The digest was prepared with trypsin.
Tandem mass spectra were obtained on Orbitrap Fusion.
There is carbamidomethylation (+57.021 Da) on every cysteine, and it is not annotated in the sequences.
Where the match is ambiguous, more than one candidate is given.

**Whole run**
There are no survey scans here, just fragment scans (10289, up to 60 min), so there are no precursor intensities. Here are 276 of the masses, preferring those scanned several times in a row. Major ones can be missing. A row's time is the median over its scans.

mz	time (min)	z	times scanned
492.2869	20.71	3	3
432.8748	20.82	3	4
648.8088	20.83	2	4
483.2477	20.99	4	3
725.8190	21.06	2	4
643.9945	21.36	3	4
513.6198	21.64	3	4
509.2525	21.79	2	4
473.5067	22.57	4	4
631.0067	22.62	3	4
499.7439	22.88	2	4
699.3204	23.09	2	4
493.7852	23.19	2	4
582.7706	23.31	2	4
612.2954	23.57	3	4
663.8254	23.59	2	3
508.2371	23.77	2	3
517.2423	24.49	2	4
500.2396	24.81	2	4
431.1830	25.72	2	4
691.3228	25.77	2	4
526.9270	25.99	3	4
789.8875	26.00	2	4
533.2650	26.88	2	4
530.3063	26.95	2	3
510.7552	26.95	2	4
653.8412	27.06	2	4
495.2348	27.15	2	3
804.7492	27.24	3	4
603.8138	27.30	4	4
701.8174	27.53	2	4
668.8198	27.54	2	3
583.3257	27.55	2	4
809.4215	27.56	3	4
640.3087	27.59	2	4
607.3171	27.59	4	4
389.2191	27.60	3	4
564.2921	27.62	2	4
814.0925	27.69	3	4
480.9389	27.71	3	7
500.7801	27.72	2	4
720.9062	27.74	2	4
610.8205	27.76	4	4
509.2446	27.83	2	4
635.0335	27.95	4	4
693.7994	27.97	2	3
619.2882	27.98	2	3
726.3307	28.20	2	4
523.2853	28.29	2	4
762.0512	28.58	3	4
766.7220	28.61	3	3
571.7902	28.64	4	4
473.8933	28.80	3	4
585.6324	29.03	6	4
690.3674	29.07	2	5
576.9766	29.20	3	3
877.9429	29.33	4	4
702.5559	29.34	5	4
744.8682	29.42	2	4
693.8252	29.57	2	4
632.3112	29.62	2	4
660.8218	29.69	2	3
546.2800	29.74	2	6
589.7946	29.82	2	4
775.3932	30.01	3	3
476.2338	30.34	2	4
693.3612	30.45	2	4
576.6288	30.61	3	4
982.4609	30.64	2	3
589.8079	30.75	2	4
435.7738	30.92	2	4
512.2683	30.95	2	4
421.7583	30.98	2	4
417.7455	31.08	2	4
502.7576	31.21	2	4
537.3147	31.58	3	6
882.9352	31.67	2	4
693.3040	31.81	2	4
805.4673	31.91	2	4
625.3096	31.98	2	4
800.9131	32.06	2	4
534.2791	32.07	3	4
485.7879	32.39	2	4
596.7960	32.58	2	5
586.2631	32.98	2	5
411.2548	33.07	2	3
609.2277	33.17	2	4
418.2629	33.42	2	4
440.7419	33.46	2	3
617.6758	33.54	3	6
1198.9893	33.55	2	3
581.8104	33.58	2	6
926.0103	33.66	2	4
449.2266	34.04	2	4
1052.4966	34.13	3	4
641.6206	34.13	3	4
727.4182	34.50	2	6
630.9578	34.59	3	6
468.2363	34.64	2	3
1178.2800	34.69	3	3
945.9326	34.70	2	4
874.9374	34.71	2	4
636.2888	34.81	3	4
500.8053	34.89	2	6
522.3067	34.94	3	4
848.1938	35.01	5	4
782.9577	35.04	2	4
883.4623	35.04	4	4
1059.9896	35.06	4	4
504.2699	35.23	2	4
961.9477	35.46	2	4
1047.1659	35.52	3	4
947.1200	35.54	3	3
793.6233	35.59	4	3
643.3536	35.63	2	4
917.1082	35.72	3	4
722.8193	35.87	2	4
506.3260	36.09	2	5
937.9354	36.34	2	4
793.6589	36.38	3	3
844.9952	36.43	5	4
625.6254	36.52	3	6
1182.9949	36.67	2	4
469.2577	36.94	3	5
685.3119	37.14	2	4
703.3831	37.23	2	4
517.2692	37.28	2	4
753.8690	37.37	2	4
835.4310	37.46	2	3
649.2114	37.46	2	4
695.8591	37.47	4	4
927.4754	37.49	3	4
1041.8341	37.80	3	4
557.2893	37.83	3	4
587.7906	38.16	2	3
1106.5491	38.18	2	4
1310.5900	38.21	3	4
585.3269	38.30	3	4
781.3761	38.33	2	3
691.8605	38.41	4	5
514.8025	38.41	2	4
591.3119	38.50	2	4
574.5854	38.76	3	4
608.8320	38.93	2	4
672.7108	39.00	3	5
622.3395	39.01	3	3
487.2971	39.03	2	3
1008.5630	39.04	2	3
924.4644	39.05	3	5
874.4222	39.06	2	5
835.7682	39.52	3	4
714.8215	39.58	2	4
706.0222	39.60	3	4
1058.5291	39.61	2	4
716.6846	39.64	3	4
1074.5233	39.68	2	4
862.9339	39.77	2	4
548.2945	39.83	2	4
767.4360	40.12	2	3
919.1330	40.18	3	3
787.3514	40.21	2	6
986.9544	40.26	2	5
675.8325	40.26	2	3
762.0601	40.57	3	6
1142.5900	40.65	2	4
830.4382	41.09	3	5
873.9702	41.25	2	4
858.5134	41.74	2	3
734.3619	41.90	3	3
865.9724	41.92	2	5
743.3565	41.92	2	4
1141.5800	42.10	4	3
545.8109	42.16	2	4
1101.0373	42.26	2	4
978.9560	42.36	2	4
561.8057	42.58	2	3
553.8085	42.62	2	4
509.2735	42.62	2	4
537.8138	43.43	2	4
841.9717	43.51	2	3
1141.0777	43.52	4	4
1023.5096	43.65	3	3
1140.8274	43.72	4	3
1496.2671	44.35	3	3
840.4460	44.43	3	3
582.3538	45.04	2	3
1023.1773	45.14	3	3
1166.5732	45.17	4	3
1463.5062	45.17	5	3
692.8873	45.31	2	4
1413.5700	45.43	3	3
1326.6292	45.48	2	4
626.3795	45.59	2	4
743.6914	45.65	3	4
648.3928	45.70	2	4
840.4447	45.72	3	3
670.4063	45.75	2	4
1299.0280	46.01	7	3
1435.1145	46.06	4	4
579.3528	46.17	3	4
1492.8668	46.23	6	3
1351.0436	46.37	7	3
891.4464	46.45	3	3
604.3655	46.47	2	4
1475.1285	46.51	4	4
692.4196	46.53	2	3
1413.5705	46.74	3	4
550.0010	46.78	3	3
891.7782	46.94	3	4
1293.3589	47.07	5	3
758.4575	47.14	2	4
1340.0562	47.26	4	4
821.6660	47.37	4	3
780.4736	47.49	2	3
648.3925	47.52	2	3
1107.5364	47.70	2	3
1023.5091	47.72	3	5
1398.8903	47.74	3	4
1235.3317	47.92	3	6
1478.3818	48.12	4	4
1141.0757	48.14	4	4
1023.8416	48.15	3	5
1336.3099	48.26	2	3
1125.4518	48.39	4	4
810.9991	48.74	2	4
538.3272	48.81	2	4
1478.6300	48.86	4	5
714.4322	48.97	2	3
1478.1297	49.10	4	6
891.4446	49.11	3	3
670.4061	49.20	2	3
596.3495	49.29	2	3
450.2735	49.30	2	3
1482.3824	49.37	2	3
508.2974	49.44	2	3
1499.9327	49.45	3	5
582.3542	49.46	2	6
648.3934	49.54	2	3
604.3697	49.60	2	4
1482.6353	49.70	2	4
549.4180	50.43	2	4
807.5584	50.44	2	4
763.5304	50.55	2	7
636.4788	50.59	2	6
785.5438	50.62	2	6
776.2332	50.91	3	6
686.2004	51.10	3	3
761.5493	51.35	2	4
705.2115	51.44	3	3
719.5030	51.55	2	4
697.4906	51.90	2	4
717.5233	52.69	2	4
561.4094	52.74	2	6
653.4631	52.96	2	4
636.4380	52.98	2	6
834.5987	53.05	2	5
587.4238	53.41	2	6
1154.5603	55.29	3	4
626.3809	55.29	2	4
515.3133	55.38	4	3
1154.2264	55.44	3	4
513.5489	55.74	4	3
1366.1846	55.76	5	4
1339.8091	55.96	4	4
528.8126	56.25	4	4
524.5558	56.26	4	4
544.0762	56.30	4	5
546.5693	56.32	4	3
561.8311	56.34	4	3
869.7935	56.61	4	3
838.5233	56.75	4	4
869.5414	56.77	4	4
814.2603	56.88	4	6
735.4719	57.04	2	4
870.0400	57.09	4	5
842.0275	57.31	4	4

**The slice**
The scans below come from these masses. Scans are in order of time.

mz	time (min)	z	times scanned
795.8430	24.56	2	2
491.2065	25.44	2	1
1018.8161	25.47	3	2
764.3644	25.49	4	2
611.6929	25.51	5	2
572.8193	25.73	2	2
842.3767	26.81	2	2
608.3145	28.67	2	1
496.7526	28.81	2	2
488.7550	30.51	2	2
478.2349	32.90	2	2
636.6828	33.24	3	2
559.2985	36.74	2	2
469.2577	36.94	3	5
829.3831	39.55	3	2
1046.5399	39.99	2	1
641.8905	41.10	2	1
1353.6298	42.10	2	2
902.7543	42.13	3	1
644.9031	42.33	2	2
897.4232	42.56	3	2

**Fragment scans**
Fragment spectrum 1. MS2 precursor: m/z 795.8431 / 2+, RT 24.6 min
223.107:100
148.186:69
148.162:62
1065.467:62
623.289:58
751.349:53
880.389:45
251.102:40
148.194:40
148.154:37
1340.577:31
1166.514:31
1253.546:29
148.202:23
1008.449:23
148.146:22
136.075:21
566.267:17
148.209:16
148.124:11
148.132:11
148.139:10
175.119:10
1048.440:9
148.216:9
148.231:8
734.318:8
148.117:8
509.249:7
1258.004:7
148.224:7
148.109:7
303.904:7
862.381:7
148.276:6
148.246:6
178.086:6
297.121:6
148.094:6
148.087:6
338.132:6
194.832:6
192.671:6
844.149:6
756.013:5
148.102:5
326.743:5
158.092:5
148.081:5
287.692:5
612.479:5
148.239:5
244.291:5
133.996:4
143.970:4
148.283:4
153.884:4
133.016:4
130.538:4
Shortlist:
1. SYSSTGQEQGGGYNR | 99%
Fragment assignments: [(175.119, "y1 +R"), (509.249, "y4 +GYN"), (566.267, "y5 +G"), (623.289, "y6 +G"), (751.349, "y7 +Q"), (880.389, "y8 +E"), (1008.449, "y9 +Q"), (1065.467, "y10 +G"), (1166.514, "y11 +T"), (1253.546, "y12 +S"), (1340.577, "y13 +S"), (251.102, "b2 +SY"), (338.132, "b3 +S"), (158.092, "y1-NH3"), (734.318, "y7-NH3"), (862.381, "y8-H2O"), (1048.440, "y10-NH3"), (223.107, "a2"), (136.075, "Imm-Y")]

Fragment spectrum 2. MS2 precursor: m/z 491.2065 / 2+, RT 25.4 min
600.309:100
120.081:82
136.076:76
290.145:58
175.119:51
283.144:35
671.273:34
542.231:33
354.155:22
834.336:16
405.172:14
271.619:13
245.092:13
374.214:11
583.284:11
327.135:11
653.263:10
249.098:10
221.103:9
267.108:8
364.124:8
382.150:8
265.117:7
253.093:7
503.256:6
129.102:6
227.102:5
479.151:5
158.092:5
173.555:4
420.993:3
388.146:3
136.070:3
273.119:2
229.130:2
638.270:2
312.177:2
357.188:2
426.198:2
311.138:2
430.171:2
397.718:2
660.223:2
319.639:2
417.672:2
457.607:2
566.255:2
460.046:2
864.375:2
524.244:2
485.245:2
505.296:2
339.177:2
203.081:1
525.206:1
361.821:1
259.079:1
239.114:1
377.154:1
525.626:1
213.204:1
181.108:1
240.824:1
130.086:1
Shortlist:
1. FYEHDDR | 99%
Fragment assignments: [(175.119, "y1 +R"), (290.145, "y2 +D"), (405.172, "y3 +D"), (542.231, "y4 +H"), (271.619, "y4++"), (671.273, "y5 +E"), (834.336, "y6 +Y"), (417.672, "y6++"), (311.138, "b2 +FY"), (158.092, "y1-NH3"), (273.119, "y2-NH3"), (388.146, "y3-NH3"), (525.206, "y4-NH3"), (653.263, "y5-H2O"), (327.135, "y5-H2O++"), (283.144, "a2"), (239.114, "int(EH-CO)"), (249.098, "int(EH-H2O)"), (253.093, "int(HD)"), (267.108, "int(EH)"), (430.171, "int(YEH)"), (120.081, "Imm-F"), (136.076, "Imm-Y")]

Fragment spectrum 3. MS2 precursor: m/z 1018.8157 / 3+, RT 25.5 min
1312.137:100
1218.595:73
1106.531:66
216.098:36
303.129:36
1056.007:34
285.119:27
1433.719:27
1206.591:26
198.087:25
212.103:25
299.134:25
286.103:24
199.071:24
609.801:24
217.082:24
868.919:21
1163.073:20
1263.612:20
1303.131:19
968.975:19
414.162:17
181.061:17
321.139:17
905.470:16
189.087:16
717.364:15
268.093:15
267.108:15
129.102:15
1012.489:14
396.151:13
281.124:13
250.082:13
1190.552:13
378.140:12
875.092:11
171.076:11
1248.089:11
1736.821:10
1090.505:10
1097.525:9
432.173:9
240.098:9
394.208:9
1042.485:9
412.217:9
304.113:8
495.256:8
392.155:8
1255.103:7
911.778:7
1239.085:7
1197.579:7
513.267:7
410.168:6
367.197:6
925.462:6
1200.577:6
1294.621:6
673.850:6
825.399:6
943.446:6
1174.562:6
Shortlist:
1. ESSQPNSLTSSSISTDSKPSESREEKEK | 99%
Fragment assignments: [(905.470, "y7"), (1218.595, "y10 +PSE"), (609.801, "y10++"), (673.850, "y11++ +K"), (1433.719, "y12 +S"), (717.364, "y12++"), (825.399, "y14++ +TD"), (1736.821, "y15 +S"), (868.919, "y15++"), (925.462, "y16++ +I"), (968.975, "y17++ +S"), (1012.489, "y18++ +S"), (1056.007, "y19++ +S"), (1106.531, "y20++ +T"), (1163.073, "y21++ +L"), (1206.591, "y22++ +S"), (1263.612, "y23++ +N"), (1312.137, "y24++ +P"), (217.082, "b2 +ES"), (304.113, "b3 +S"), (432.173, "b4 +Q"), (129.102, "y1-H2O"), (1200.577, "y10-H2O"), (1097.525, "y20-H2O++"), (1197.579, "y22-H2O++"), (1255.103, "y23-NH3++"), (1303.131, "y24-H2O++"), (199.071, "b2-H2O"), (286.103, "b3-H2O"), (414.162, "b4-H2O"), (189.087, "a2"), (198.087, "int(SQ-H2O)"), (212.103, "int(PN)"), (216.098, "int(SQ)"), (281.124, "int(PNS-H2O)"), (285.119, "int(SSQ-H2O)"), (299.134, "int(PNS)"), (303.129, "int(SSQ)"), (412.217, "int(PNSL)"), (513.267, "int(PNSLT)")]

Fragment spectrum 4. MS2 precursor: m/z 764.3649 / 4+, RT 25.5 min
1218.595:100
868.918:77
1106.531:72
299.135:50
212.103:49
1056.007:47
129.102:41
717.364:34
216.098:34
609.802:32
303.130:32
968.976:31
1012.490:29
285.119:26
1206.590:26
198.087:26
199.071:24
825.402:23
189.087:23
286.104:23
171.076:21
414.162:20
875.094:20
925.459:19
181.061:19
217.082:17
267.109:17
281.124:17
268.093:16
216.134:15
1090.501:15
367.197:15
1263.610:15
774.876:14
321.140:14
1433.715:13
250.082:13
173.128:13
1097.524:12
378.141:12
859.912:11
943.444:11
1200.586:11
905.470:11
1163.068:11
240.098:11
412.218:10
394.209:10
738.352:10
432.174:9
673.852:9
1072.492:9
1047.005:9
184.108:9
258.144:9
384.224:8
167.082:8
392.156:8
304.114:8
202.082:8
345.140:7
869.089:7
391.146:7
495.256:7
Same neutral mass as scan 3, in a different charge state and at about the same time. Shared peaks include scan 3's y16++, y17++, y18++, y19++, y20++, y21++, y22++ and y23++.
Shortlist:
1. ESSQPNSLTSSSISTDSKPSESREEKEK | 99%
Fragment assignments: [(905.470, "y7"), (1218.595, "y10 +PSE"), (609.802, "y10++"), (673.852, "y11++ +K"), (1433.715, "y12 +S"), (717.364, "y12++"), (774.876, "y13++ +D"), (825.402, "y14++ +T"), (868.918, "y15++ +S"), (925.459, "y16++ +I"), (968.976, "y17++ +S"), (1012.490, "y18++ +S"), (1056.007, "y19++ +S"), (1106.531, "y20++ +T"), (1163.068, "y21++ +L"), (1206.590, "y22++ +S"), (1263.610, "y23++ +N"), (875.094, "y24+++ +P"), (217.082, "b2 +ES"), (304.114, "b3 +S"), (432.174, "b4 +Q"), (129.102, "y1-H2O"), (258.144, "y2-H2O"), (1200.586, "y10-H2O"), (859.912, "y15-H2O++"), (1047.005, "y19-H2O++"), (1097.524, "y20-H2O++"), (199.071, "b2-H2O"), (286.104, "b3-H2O"), (414.162, "b4-H2O"), (189.087, "a2"), (184.108, "int(PN-CO)"), (198.087, "int(SQ-H2O)"), (202.082, "int(NS)"), (212.103, "int(PN)"), (216.098, "int(SQ)"), (216.134, "int(SK)"), (281.124, "int(PNS-H2O)"), (285.119, "int(SSQ-H2O)"), (299.135, "int(PNS)"), (303.130, "int(SSQ)"), (391.146, "int(STDS)"), (412.218, "int(PNSL)")]

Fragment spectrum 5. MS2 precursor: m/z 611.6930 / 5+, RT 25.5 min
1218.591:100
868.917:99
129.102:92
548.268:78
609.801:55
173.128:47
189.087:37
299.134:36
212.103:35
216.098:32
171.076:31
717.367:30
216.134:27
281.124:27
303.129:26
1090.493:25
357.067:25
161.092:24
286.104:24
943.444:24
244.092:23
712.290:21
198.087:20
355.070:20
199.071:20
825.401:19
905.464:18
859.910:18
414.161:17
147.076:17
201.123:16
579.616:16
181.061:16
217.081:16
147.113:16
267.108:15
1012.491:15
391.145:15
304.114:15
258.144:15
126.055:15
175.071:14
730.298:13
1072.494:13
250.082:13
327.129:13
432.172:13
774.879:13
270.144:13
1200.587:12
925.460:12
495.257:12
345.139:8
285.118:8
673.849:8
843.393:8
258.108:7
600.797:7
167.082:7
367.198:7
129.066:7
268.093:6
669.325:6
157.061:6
The same neutral mass as scan 4, at another charge and at about the same time. Shared peaks include that scan's y10++, y11++, y12++, y13++, y14++, y15++, y16++ and y18++.
Shortlist:
1. ESSQPNSLTSSSISTDSKPSESREEKEK | 99%
Fragment assignments: [(147.113, "y1 +K"), (905.464, "y7"), (1218.591, "y10 +PSE"), (609.801, "y10++"), (673.849, "y11++ +K"), (717.367, "y12++ +S"), (774.879, "y13++ +D"), (825.401, "y14++ +T"), (868.917, "y15++ +S"), (579.616, "y15+++"), (925.460, "y16++ +I"), (1012.491, "y18++ +SS"), (217.081, "b2 +ES"), (304.114, "b3 +S"), (432.172, "b4 +Q"), (730.298, "b7 +PNS"), (129.102, "y1-H2O"), (258.144, "y2-H2O"), (1200.587, "y10-H2O"), (600.797, "y10-H2O++"), (859.910, "y15-H2O++"), (199.071, "b2-H2O"), (286.104, "b3-H2O"), (414.161, "b4-H2O"), (712.290, "b7-H2O"), (189.087, "a2"), (147.076, "int(SS-CO)"), (157.061, "int(SS-H2O)"), (173.128, "int(SL-CO)"), (175.071, "int(SS)"), (198.087, "int(SQ-H2O)"), (201.123, "int(SL)"), (212.103, "int(PN)"), (216.098, "int(SQ)"), (216.134, "int(SK)"), (281.124, "int(PNS-H2O)"), (285.118, "int(SSQ-H2O)"), (299.134, "int(PNS)"), (303.129, "int(SSQ)"), (391.145, "int(STDS)")]

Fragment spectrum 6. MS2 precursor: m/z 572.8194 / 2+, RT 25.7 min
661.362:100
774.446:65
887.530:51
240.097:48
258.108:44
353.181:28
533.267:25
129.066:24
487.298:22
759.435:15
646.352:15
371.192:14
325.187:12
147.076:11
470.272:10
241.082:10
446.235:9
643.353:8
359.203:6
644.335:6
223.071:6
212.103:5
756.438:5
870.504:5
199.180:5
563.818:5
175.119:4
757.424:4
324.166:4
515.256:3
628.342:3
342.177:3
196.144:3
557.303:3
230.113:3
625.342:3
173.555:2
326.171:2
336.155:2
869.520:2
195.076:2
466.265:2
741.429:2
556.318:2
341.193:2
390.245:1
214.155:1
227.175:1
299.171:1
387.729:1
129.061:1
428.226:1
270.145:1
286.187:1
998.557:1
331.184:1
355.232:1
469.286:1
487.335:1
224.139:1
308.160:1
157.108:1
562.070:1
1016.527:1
Shortlist:
1. EQLLSSPSRK | 99%
Fragment assignments: [(390.245, "y3 +SRK"), (487.298, "y4 +P"), (661.362, "y6 +SS"), (331.184, "y6++"), (774.446, "y7 +L"), (387.729, "y7++"), (887.530, "y8 +L"), (258.108, "b2 +EQ"), (371.192, "b3 +L"), (286.187, "y2-NH3"), (469.286, "y4-H2O"), (470.272, "y4-NH3"), (556.318, "y5-H2O"), (557.303, "y5-NH3"), (643.353, "y6-H2O"), (644.335, "y6-NH3"), (756.438, "y7-H2O"), (757.424, "y7-NH3"), (869.520, "y8-H2O"), (870.504, "y8-NH3"), (998.557, "y9-NH3"), (240.097, "b2-H2O"), (241.082, "b2-NH3"), (353.181, "b3-H2O"), (466.265, "b4-H2O"), (230.113, "a2"), (563.818, "precursor-H2O++"), (199.180, "int(LL-CO)"), (227.175, "int(LL)"), (341.193, "int(PSR)"), (355.232, "int(QLL)"), (428.226, "int(SPSR)")]

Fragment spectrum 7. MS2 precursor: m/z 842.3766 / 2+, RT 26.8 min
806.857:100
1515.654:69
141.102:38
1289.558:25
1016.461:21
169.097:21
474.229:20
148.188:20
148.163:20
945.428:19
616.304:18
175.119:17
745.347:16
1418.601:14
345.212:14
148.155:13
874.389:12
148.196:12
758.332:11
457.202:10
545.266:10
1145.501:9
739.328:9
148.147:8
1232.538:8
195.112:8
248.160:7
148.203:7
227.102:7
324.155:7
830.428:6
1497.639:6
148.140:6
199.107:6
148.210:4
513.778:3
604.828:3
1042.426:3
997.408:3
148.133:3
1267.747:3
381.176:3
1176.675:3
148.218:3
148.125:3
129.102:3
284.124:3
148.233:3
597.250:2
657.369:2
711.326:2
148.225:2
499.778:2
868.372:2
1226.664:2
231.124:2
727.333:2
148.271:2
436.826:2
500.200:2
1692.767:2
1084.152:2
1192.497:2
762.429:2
Shortlist:
1. APPEGSEAAEEAAPSDR | 99%
Fragment assignments: [(175.119, "y1 +R"), (474.229, "y4 +PSD"), (545.266, "y5 +A"), (616.304, "y6 +A"), (745.347, "y7 +E"), (874.389, "y8 +E"), (945.428, "y9 +A"), (1016.461, "y10 +A"), (1145.501, "y11 +E"), (1232.538, "y12 +S"), (1289.558, "y13 +G"), (1418.601, "y14 +E"), (1515.654, "y15 +P"), (758.332, "y15++"), (806.857, "y16++ +P"), (169.097, "b2 +AP"), (739.328, "b8"), (457.202, "y4-NH3"), (727.333, "y7-H2O"), (1497.639, "y15-H2O"), (141.102, "a2"), (711.326, "a8"), (195.112, "int(PP)"), (199.107, "int(PE-CO)"), (227.102, "int(PE)"), (284.124, "int(PEG)"), (324.155, "int(PPE)"), (381.176, "int(PPEG)"), (500.200, "int(PEGSE)"), (597.250, "int(PPEGSE)")]

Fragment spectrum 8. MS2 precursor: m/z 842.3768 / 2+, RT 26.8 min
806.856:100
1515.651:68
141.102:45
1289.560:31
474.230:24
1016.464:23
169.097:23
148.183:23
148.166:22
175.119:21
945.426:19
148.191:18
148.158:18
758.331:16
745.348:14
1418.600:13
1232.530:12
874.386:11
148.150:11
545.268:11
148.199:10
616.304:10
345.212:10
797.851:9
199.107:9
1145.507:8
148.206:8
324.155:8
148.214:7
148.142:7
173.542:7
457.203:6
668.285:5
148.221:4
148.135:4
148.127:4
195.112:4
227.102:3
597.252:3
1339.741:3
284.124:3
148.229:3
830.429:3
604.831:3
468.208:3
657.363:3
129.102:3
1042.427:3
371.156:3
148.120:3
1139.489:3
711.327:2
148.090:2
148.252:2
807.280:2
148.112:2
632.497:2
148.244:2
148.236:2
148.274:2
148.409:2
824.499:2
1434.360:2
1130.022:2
The same precursor as scan 7 and at about the same time. The peaks in common include scan 7's y10, y11, y12, y13, y14, y15, y15++ and y16++.
Shortlist:
1. APPEGSEAAEEAAPSDR | 99%
Fragment assignments: [(175.119, "y1 +R"), (474.230, "y4 +PSD"), (545.268, "y5 +A"), (616.304, "y6 +A"), (745.348, "y7 +E"), (874.386, "y8 +E"), (945.426, "y9 +A"), (1016.464, "y10 +A"), (1145.507, "y11 +E"), (1232.530, "y12 +S"), (1289.560, "y13 +G"), (1418.600, "y14 +E"), (1515.651, "y15 +P"), (758.331, "y15++"), (806.856, "y16++ +P"), (169.097, "b2 +AP"), (668.285, "b7"), (1139.489, "b12"), (457.203, "y4-NH3"), (797.851, "y16-H2O++"), (141.102, "a2"), (195.112, "int(PP)"), (199.107, "int(PE-CO)"), (227.102, "int(PE)"), (284.124, "int(PEG)"), (324.155, "int(PPE)"), (371.156, "int(PEGS)"), (468.208, "int(PPEGS)"), (597.252, "int(PPEGSE)")]

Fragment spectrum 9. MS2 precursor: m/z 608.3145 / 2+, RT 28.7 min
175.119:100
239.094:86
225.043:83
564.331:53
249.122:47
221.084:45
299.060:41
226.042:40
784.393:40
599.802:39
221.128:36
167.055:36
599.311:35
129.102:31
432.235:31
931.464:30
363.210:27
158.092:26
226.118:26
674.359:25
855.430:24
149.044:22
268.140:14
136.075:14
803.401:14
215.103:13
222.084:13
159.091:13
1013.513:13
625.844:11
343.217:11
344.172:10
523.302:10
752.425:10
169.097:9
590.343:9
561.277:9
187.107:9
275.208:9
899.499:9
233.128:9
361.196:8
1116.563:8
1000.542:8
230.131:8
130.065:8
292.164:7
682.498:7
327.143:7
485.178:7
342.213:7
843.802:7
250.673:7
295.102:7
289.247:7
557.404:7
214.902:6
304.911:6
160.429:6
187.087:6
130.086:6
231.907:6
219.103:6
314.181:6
Shortlist:
1. QRQELEAWR | 99%
Fragment assignments: [(175.119, "y1 +R"), (361.196, "y2 +W"), (432.235, "y3 +A"), (561.277, "y4 +E"), (674.359, "y5 +L"), (803.401, "y6 +E"), (931.464, "y7 +Q"), (784.393, "b6"), (855.430, "b7 +A"), (158.092, "y1-NH3"), (344.172, "y2-NH3"), (268.140, "b2-NH3"), (599.311, "precursor-H2O++"), (599.802, "precursor-NH3++"), (159.091, "Imm-W")]

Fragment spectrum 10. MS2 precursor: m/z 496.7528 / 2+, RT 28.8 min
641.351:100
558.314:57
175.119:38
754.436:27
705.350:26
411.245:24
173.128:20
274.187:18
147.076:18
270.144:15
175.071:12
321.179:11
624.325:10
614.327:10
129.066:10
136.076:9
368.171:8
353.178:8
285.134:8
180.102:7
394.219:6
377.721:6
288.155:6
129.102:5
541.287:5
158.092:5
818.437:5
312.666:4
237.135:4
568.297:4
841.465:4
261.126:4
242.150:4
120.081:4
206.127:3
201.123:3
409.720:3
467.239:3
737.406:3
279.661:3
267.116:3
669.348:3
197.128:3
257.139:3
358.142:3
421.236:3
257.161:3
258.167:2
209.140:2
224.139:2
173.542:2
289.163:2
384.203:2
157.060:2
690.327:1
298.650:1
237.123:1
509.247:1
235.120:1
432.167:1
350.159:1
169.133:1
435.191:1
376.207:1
Shortlist:
1. SSIM(+15.99)FHVR | 99%
Fragment assignments: [(175.119, "y1 +R"), (274.187, "y2 +V"), (411.245, "y3 +H"), (558.314, "y4 +F"), (279.661, "y4++"), (705.350, "y5 +M(+15.99)"), (353.178, "y5++"), (818.437, "y6 +I"), (409.720, "y6++"), (175.071, "b2 +SS"), (288.155, "b3 +I"), (435.191, "b4 +M(+15.99)"), (158.092, "y1-NH3"), (257.161, "y2-NH3"), (394.219, "y3-NH3"), (541.287, "y4-NH3"), (641.351, "y5-CH4SO"), (321.179, "y5-CH4SO++"), (754.436, "y6-CH4SO"), (377.721, "y6-CH4SO++"), (841.465, "y7-CH4SO"), (157.060, "b2-H2O"), (270.144, "b3-H2O"), (147.076, "a2"), (173.128, "int(SI-CO)"), (201.123, "int(SI)"), (209.140, "int(HV-CO)"), (237.135, "int(HV)"), (257.139, "int(FH-CO)"), (261.126, "int(IM(+15.99))"), (285.134, "int(FH)"), (384.203, "int(FHV)"), (432.167, "int(M(+15.99)FH)"), (120.081, "Imm-F")]

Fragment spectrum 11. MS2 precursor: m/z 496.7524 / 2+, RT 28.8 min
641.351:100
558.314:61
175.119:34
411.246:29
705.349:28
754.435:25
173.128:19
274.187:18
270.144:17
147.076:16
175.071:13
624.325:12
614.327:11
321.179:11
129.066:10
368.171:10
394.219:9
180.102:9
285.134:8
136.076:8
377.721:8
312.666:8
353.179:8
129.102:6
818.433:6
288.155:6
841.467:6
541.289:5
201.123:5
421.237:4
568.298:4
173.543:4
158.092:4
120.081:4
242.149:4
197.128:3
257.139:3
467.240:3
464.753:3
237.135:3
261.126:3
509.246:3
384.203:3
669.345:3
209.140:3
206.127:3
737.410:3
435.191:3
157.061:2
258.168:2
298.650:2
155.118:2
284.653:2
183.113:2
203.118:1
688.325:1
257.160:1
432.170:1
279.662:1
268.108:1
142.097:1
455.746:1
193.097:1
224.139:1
The same precursor as scan 10 and at about the same time. Recurring here: scan 10's y1, y2, y3, y4, y4++, y5, y5++ and y6.
Shortlist:
1. SSIM(+15.99)FHVR | 99%
Fragment assignments: [(175.119, "y1 +R"), (274.187, "y2 +V"), (411.246, "y3 +H"), (558.314, "y4 +F"), (279.662, "y4++"), (705.349, "y5 +M(+15.99)"), (353.179, "y5++"), (818.433, "y6 +I"), (175.071, "b2 +SS"), (288.155, "b3 +I"), (435.191, "b4 +M(+15.99)"), (158.092, "y1-NH3"), (257.160, "y2-NH3"), (394.219, "y3-NH3"), (541.289, "y4-NH3"), (641.351, "y5-CH4SO"), (688.325, "y5-NH3"), (321.179, "y5-CH4SO++"), (754.435, "y6-CH4SO"), (841.467, "y7-CH4SO"), (157.061, "b2-H2O"), (270.144, "b3-H2O"), (147.076, "a2"), (464.753, "precursor-CH4SO++"), (173.128, "int(SI-CO)"), (183.113, "int(SI-H2O)"), (201.123, "int(SI)"), (209.140, "int(HV-CO)"), (237.135, "int(HV)"), (257.139, "int(FH-CO)"), (261.126, "int(IM(+15.99))"), (285.134, "int(FH)"), (384.203, "int(FHV)"), (432.170, "int(M(+15.99)FH)"), (120.081, "Imm-F")]

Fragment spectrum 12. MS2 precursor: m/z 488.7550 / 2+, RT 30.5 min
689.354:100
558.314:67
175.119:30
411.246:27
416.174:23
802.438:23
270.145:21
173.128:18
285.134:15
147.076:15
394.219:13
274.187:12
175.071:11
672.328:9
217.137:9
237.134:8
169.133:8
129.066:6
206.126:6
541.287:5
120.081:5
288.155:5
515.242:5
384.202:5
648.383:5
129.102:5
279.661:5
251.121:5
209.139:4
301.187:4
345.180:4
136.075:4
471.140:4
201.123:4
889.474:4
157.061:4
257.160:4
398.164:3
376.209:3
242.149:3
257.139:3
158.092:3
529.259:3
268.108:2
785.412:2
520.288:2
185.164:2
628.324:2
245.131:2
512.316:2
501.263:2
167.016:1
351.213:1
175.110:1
Relative to scan 11, the neutral mass is about 15.99 Da lighter. Recurring here: that scan's b2, b3, y1, y2, y3, y4 and y4++. Moved by the same mass, divided by the ion's charge: that scan's y5 to 689.354, y5++ to 345.180, y6 to 802.438.
Shortlist:
1. SSIMFHVR | 99%
Fragment assignments: [(175.119, "y1 +R"), (274.187, "y2 +V"), (411.246, "y3 +H"), (558.314, "y4 +F"), (279.661, "y4++"), (689.354, "y5 +M"), (345.180, "y5++"), (802.438, "y6 +I"), (889.474, "y7 +S"), (175.071, "b2 +SS"), (288.155, "b3 +I"), (158.092, "y1-NH3"), (257.160, "y2-NH3"), (394.219, "y3-NH3"), (541.287, "y4-NH3"), (672.328, "y5-NH3"), (785.412, "y6-NH3"), (157.061, "b2-H2O"), (270.145, "b3-H2O"), (147.076, "a2"), (173.128, "int(SI-CO)"), (201.123, "int(SI)"), (209.139, "int(HV-CO)"), (217.137, "int(IM-CO)"), (237.134, "int(HV)"), (245.131, "int(IM)"), (257.139, "int(FH-CO)"), (285.134, "int(FH)"), (384.202, "int(FHV)"), (416.174, "int(MFH)"), (515.242, "int(MFHV)"), (529.259, "int(IMFH)"), (120.081, "Imm-F")]

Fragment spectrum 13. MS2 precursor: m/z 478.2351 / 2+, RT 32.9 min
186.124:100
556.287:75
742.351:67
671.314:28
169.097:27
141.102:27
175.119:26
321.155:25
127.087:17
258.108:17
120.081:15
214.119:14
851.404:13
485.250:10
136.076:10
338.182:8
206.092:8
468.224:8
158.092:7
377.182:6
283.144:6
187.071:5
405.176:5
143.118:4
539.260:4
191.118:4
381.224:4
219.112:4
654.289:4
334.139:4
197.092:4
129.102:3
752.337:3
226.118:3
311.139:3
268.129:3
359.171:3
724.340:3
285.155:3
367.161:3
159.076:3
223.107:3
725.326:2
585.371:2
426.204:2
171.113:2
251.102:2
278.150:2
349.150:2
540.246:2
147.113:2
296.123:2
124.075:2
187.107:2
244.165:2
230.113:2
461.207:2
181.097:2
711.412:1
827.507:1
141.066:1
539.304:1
Shortlist:
1. NVADAFYR | 99%
Fragment assignments: [(175.119, "y1 +R"), (338.182, "y2 +Y"), (485.250, "y3 +F"), (556.287, "y4 +A"), (671.314, "y5 +D"), (742.351, "y6 +A"), (214.119, "b2 +NV"), (285.155, "b3 +A"), (158.092, "y1-NH3"), (321.155, "y2-NH3"), (468.224, "y3-NH3"), (539.260, "y4-NH3"), (654.289, "y5-NH3"), (724.340, "y6-H2O"), (725.326, "y6-NH3"), (197.092, "b2-NH3"), (268.129, "b3-NH3"), (186.124, "a2"), (143.118, "int(VA-CO)"), (159.076, "int(AD-CO)"), (171.113, "int(VA)"), (187.071, "int(AD)"), (191.118, "int(AF-CO)"), (219.112, "int(AF)"), (258.108, "int(ADA)"), (283.144, "int(FY-CO)"), (311.139, "int(FY)"), (334.139, "int(DAF)"), (405.176, "int(ADAF)"), (120.081, "Imm-F"), (136.076, "Imm-Y")]

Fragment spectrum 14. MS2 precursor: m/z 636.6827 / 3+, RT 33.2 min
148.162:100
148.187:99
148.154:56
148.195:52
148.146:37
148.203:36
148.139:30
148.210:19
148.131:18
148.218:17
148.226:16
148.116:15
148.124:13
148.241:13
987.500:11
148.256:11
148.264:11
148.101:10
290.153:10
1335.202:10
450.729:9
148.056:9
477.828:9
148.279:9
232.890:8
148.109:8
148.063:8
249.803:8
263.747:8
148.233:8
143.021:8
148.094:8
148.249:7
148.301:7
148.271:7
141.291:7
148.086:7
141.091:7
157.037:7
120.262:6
Shortlist: no confident match

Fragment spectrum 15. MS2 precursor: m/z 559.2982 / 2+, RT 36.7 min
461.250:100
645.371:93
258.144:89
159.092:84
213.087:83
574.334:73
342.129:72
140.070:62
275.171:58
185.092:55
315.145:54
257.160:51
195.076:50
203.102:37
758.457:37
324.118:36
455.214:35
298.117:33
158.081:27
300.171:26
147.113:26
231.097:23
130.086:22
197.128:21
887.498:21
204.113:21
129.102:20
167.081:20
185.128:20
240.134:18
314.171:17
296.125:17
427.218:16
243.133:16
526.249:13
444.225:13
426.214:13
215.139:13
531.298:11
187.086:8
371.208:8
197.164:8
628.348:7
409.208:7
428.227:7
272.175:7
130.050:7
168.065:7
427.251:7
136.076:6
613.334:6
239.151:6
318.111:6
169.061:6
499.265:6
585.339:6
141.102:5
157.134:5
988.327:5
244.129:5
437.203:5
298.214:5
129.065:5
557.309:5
Shortlist:
1. ETELALWQK | 99%
Fragment assignments: [(147.113, "y1 +K"), (275.171, "y2 +Q"), (461.250, "y3 +W"), (574.334, "y4 +L"), (645.371, "y5 +A"), (758.457, "y6 +L"), (887.498, "y7 +E"), (231.097, "b2 +ET"), (129.102, "y1-H2O"), (130.086, "y1-NH3"), (257.160, "y2-H2O"), (258.144, "y2-NH3"), (444.225, "y3-NH3"), (557.309, "y4-NH3"), (628.348, "y5-NH3"), (213.087, "b2-H2O"), (342.129, "b3-H2O"), (455.214, "b4-H2O"), (526.249, "b5-H2O"), (203.102, "a2"), (157.134, "int(LA-CO)"), (185.128, "int(LA)"), (215.139, "int(EL-CO)"), (243.133, "int(EL)"), (272.175, "int(LW-CO)"), (298.214, "int(LAL)"), (300.171, "int(LW)"), (314.171, "int(ELA)"), (315.145, "int(WQ)"), (371.208, "int(ALW)"), (428.227, "int(LWQ)"), (499.265, "int(ALWQ)"), (159.092, "Imm-W")]

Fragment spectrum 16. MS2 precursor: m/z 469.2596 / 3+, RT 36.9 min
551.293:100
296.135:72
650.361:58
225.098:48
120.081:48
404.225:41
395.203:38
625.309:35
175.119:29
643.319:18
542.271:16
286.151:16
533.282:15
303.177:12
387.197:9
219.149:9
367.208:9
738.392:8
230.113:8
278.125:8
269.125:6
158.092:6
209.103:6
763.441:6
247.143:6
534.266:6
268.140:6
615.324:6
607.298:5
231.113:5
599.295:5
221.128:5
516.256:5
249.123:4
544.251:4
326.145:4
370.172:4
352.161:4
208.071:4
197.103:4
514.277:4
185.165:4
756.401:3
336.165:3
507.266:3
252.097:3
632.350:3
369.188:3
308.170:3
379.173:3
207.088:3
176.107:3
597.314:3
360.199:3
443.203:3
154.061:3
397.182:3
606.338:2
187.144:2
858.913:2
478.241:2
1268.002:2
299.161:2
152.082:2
Shortlist:
1. SHAVFTIVFTQR | 99%
Fragment assignments: [(175.119, "y1 +R"), (303.177, "y2 +Q"), (404.225, "y3 +T"), (551.293, "y4 +F"), (650.361, "y5 +V"), (763.441, "y6 +I"), (225.098, "b2 +SH"), (296.135, "b3 +A"), (395.203, "b4 +V"), (542.271, "b5 +F"), (643.319, "b6 +T"), (756.401, "b7 +I"), (158.092, "y1-NH3"), (286.151, "y2-NH3"), (387.197, "y3-NH3"), (533.282, "y4-H2O"), (534.266, "y4-NH3"), (632.350, "y5-H2O"), (207.088, "b2-H2O"), (278.125, "b3-H2O"), (625.309, "b6-H2O"), (738.392, "b7-H2O"), (197.103, "a2"), (268.140, "a3"), (367.208, "a4"), (514.277, "a5"), (615.324, "a6"), (209.103, "int(HA)"), (219.149, "int(VF-CO)"), (221.128, "int(FT-CO)"), (230.113, "int(TQ)"), (231.113, "int(FT-H2O)"), (247.143, "int(VF)"), (249.123, "int(FT)"), (308.170, "int(HAV)"), (120.081, "Imm-F")]

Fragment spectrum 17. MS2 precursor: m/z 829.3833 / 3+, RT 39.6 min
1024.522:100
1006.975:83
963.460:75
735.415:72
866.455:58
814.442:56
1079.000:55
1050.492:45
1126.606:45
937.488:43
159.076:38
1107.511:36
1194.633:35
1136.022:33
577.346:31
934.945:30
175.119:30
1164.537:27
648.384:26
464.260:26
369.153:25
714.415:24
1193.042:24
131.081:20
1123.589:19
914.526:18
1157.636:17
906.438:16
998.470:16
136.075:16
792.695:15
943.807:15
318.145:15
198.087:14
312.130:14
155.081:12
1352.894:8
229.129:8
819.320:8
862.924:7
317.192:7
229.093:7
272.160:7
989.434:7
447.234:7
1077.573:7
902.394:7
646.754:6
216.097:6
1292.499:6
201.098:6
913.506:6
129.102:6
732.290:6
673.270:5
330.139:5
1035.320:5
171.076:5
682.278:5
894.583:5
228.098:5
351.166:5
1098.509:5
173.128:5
Shortlist:
1. TGGGGGSSGGSGSRDDAVSAMSALFAAR | 99%
Fragment assignments: [(175.119, "y1 +R"), (317.192, "y3 +AA"), (464.260, "y4 +F"), (577.346, "y5 +L"), (648.384, "y6 +A"), (735.415, "y7 +S"), (866.455, "y8 +M"), (937.488, "y9 +A"), (1024.522, "y10 +S"), (1123.589, "y11 +V"), (1194.633, "y12 +A"), (862.924, "y17++"), (906.438, "y18++ +S"), (934.945, "y19++ +G"), (963.460, "y20++ +G"), (1006.975, "y21++ +S"), (1050.492, "y22++ +S"), (1079.000, "y23++ +G"), (1107.511, "y24++ +G"), (1136.022, "y25++ +G"), (1164.537, "y26++ +G"), (1193.042, "y27++ +G"), (159.076, "b2 +TG"), (216.097, "b3 +G"), (330.139, "b5 +GG"), (819.320, "b12"), (1292.499, "b16"), (646.754, "b16++"), (682.278, "b17++ +A"), (229.129, "y2-NH3"), (447.234, "y4-NH3"), (998.470, "y21-NH3++"), (1098.509, "y24-H2O++"), (198.087, "b3-H2O"), (312.130, "b5-H2O"), (369.153, "b6-H2O"), (673.270, "b17-H2O++"), (131.081, "a2"), (229.093, "int(GGGG)"), (272.160, "int(SAL)")]

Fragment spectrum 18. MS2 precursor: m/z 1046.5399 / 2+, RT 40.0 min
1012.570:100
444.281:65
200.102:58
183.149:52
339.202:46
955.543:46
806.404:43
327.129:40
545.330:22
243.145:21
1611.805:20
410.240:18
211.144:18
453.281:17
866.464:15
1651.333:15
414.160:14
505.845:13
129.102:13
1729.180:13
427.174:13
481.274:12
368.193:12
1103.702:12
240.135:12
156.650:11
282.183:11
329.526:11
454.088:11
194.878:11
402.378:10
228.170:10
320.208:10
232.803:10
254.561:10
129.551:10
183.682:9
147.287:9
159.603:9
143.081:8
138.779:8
Shortlist:
1. AAGAPLPNDSWGPLAETPTVK | 90%
Fragment assignments: [(444.281, "y4"), (545.330, "y5 +T"), (955.543, "y9"), (1012.570, "y10 +G"), (1611.805, "y15"), (806.404, "y15++"), (143.081, "b2 +AA"), (200.102, "b3 +G"), (368.193, "b5 +AP"), (481.274, "b6 +L"), (129.102, "y1-H2O"), (228.170, "y2-H2O"), (453.281, "a6"), (183.149, "int(PL-CO)"), (211.144, "int(PL)"), (282.183, "int(APL)"), (327.129, "int(PND)"), (339.202, "int(GAPL)"), (414.160, "int(PNDS)")]

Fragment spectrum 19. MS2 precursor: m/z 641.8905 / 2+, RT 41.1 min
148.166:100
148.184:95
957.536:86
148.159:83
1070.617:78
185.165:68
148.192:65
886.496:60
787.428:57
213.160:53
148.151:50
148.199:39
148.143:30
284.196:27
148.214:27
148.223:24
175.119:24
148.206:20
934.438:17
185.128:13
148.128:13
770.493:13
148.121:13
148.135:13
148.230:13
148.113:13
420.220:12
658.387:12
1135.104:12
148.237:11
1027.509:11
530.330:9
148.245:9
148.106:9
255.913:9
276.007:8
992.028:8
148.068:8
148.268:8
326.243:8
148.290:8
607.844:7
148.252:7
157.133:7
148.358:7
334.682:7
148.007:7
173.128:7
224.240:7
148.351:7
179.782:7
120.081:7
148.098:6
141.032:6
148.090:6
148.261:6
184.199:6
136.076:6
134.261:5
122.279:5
Shortlist:
1. LVLAVEQEILR | 99%
Fragment assignments: [(175.119, "y1 +R"), (530.330, "y4 +EIL"), (658.387, "y5 +Q"), (787.428, "y6 +E"), (886.496, "y7 +V"), (957.536, "y8 +A"), (1070.617, "y9 +L"), (213.160, "b2 +LV"), (326.243, "b3 +L"), (185.165, "a2"), (284.196, "int(VLA)")]

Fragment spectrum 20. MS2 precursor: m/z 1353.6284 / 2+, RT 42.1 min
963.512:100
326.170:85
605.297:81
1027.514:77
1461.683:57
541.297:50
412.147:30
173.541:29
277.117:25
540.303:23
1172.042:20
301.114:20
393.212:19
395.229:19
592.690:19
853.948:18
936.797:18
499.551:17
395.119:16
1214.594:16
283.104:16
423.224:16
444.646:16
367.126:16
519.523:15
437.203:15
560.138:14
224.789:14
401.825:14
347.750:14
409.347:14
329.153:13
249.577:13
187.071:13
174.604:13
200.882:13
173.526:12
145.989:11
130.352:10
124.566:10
Shortlist:
1. ENGEFEPLDLTPYSSPPDLPDVM(+15.99)K | 60%
Fragment assignments: [(393.212, "y3 +VM(+15.99)K"), (605.297, "y5 +PD"), (1027.514, "y9"), (1461.683, "y13"), (301.114, "b3 +ENG"), (277.117, "y2-NH3"), (541.297, "y5-CH4SO"), (963.512, "y9-CH4SO"), (283.104, "b3-H2O"), (412.147, "b4-H2O"), (326.170, "int(PLD)"), (423.224, "int(PPDL)"), (540.303, "int(PLDLT)")]

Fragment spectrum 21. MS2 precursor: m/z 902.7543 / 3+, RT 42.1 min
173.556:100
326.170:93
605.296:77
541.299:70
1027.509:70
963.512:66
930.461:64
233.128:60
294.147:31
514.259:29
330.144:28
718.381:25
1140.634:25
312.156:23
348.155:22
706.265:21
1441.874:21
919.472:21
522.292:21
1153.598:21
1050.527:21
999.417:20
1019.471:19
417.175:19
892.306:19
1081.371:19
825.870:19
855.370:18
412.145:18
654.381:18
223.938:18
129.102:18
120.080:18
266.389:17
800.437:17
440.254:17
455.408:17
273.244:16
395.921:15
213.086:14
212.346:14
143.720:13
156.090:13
Shortlist:
1. ENGEFEPLDLTPYSSPPDLPDVM(+15.99)K | 90%
Fragment assignments: [(294.147, "y2 +M(+15.99)K"), (605.296, "y5 +PDV"), (718.381, "y6 +L"), (930.461, "y8 +PD"), (1027.509, "y9 +P"), (514.259, "y9++"), (706.265, "b6"), (129.102, "y1-H2O"), (541.299, "y5-CH4SO"), (654.381, "y6-CH4SO"), (963.512, "y9-CH4SO"), (412.145, "b4-H2O"), (312.156, "int(PDV)"), (326.170, "int(PLD)"), (330.144, "int(PYS-H2O)"), (348.155, "int(PYS)"), (120.080, "Imm-F")]

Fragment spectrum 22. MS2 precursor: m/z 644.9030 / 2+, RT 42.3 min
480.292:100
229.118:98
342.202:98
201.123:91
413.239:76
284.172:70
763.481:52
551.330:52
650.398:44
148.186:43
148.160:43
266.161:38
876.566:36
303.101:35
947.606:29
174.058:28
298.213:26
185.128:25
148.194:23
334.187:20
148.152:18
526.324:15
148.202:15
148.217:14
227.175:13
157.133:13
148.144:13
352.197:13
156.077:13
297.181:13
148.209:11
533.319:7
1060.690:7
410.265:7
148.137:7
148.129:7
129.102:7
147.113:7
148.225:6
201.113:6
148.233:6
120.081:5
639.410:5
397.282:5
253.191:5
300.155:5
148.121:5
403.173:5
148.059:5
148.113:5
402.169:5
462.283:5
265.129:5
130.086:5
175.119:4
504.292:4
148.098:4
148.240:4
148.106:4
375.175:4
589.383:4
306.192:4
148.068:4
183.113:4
Shortlist:
1. DLLALLVAPVHK | 99%
Fragment assignments: [(147.113, "y1 +K"), (284.172, "y2 +H"), (480.292, "y4 +PV"), (551.330, "y5 +A"), (650.398, "y6 +V"), (763.481, "y7 +L"), (876.566, "y8 +L"), (947.606, "y9 +A"), (1060.690, "y10 +L"), (229.118, "b2 +DL"), (342.202, "b3 +L"), (413.239, "b4 +A"), (526.324, "b5 +L"), (639.410, "b6 +L"), (129.102, "y1-H2O"), (130.086, "y1-NH3"), (266.161, "y2-H2O"), (462.283, "y4-H2O"), (201.123, "a2"), (157.133, "int(LA-CO)"), (185.128, "int(LA)"), (227.175, "int(LL)"), (298.213, "int(LLA)"), (334.187, "int(PVH)"), (397.282, "int(ALLV)")]

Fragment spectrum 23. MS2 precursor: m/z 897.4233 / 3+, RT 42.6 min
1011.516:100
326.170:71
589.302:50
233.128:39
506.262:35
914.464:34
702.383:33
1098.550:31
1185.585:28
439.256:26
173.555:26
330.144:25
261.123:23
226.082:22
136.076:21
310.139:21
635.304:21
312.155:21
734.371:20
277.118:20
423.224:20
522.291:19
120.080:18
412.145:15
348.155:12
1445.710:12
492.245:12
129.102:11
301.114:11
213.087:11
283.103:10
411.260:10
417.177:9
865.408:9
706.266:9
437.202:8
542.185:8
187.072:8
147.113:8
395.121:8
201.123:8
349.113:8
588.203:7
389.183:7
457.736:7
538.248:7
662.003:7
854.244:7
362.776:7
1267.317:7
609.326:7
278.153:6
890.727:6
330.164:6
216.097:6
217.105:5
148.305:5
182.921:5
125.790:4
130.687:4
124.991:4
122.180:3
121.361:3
Compared with scan 21, the neutral mass is about 15.99 Da lighter. The peaks in common include scan 21's b6. Moved by the same mass: scan 21's y2 to 278.153, y5 to 589.302, y6 to 702.383, y8 to 914.464, y9 to 1011.516.
Shortlist:
1. ENGEFEPLDLTPYSSPPDLPDVMK | 99%
Fragment assignments: [(147.113, "y1 +K"), (278.153, "y2 +M"), (492.245, "y4 +DV"), (589.302, "y5 +P"), (702.383, "y6 +L"), (914.464, "y8 +PD"), (457.736, "y8++"), (1011.516, "y9 +P"), (506.262, "y9++"), (1098.550, "y10 +S"), (1185.585, "y11 +S"), (301.114, "b3 +ENG"), (706.266, "b6 +EFE"), (129.102, "y1-H2O"), (226.082, "b2-H2O"), (283.103, "b3-H2O"), (412.145, "b4-H2O"), (216.097, "a2"), (187.072, "int(GE)"), (213.087, "int(PD)"), (233.128, "int(PY-CO)"), (261.123, "int(PY)"), (277.118, "int(EF)"), (310.139, "int(PPD)"), (312.155, "int(PDV)"), (326.170, "int(PLD)"), (330.144, "int(PYS-H2O)"), (330.164, "int(DLT)"), (348.155, "int(PYS)"), (423.224, "int(PPDL)"), (439.256, "int(PLDL)"), (538.248, "int(PDLPD)"), (635.304, "int(PPDLPD)"), (120.080, "Imm-F"), (136.076, "Imm-Y")]

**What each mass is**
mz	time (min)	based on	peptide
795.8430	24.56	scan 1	SYSSTGQEQGGGYNR
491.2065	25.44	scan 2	FYEHDDR
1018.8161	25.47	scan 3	ESSQPNSLTSSSISTDSKPSESREEKEK
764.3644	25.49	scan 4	ESSQPNSLTSSSISTDSKPSESREEKEK
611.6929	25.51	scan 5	ESSQPNSLTSSSISTDSKPSESREEKEK
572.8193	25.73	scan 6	EQLLSSPSRK
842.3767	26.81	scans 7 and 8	APPEGSEAAEEAAPSDR
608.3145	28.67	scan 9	QRQELEAWR
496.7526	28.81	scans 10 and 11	SSIM(+15.99)FHVR
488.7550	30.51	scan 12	SSIMFHVR
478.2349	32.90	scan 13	NVADAFYR
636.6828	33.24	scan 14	unknown
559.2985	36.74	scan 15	ETELALWQK
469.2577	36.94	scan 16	SHAVFTIVFTQR
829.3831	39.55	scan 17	TGGGGGSSGGSGSRDDAVSAMSALFAAR
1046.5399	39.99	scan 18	AAGAPLPNDSWGPLAETPTVK
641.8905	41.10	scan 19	LVLAVEQEILR
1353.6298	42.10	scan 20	ENGEFEPLDLTPYSSPPDLPDVM(+15.99)K (uncertain)
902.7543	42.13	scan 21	ENGEFEPLDLTPYSSPPDLPDVM(+15.99)K
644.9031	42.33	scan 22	DLLALLVAPVHK
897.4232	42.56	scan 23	ENGEFEPLDLTPYSSPPDLPDVMK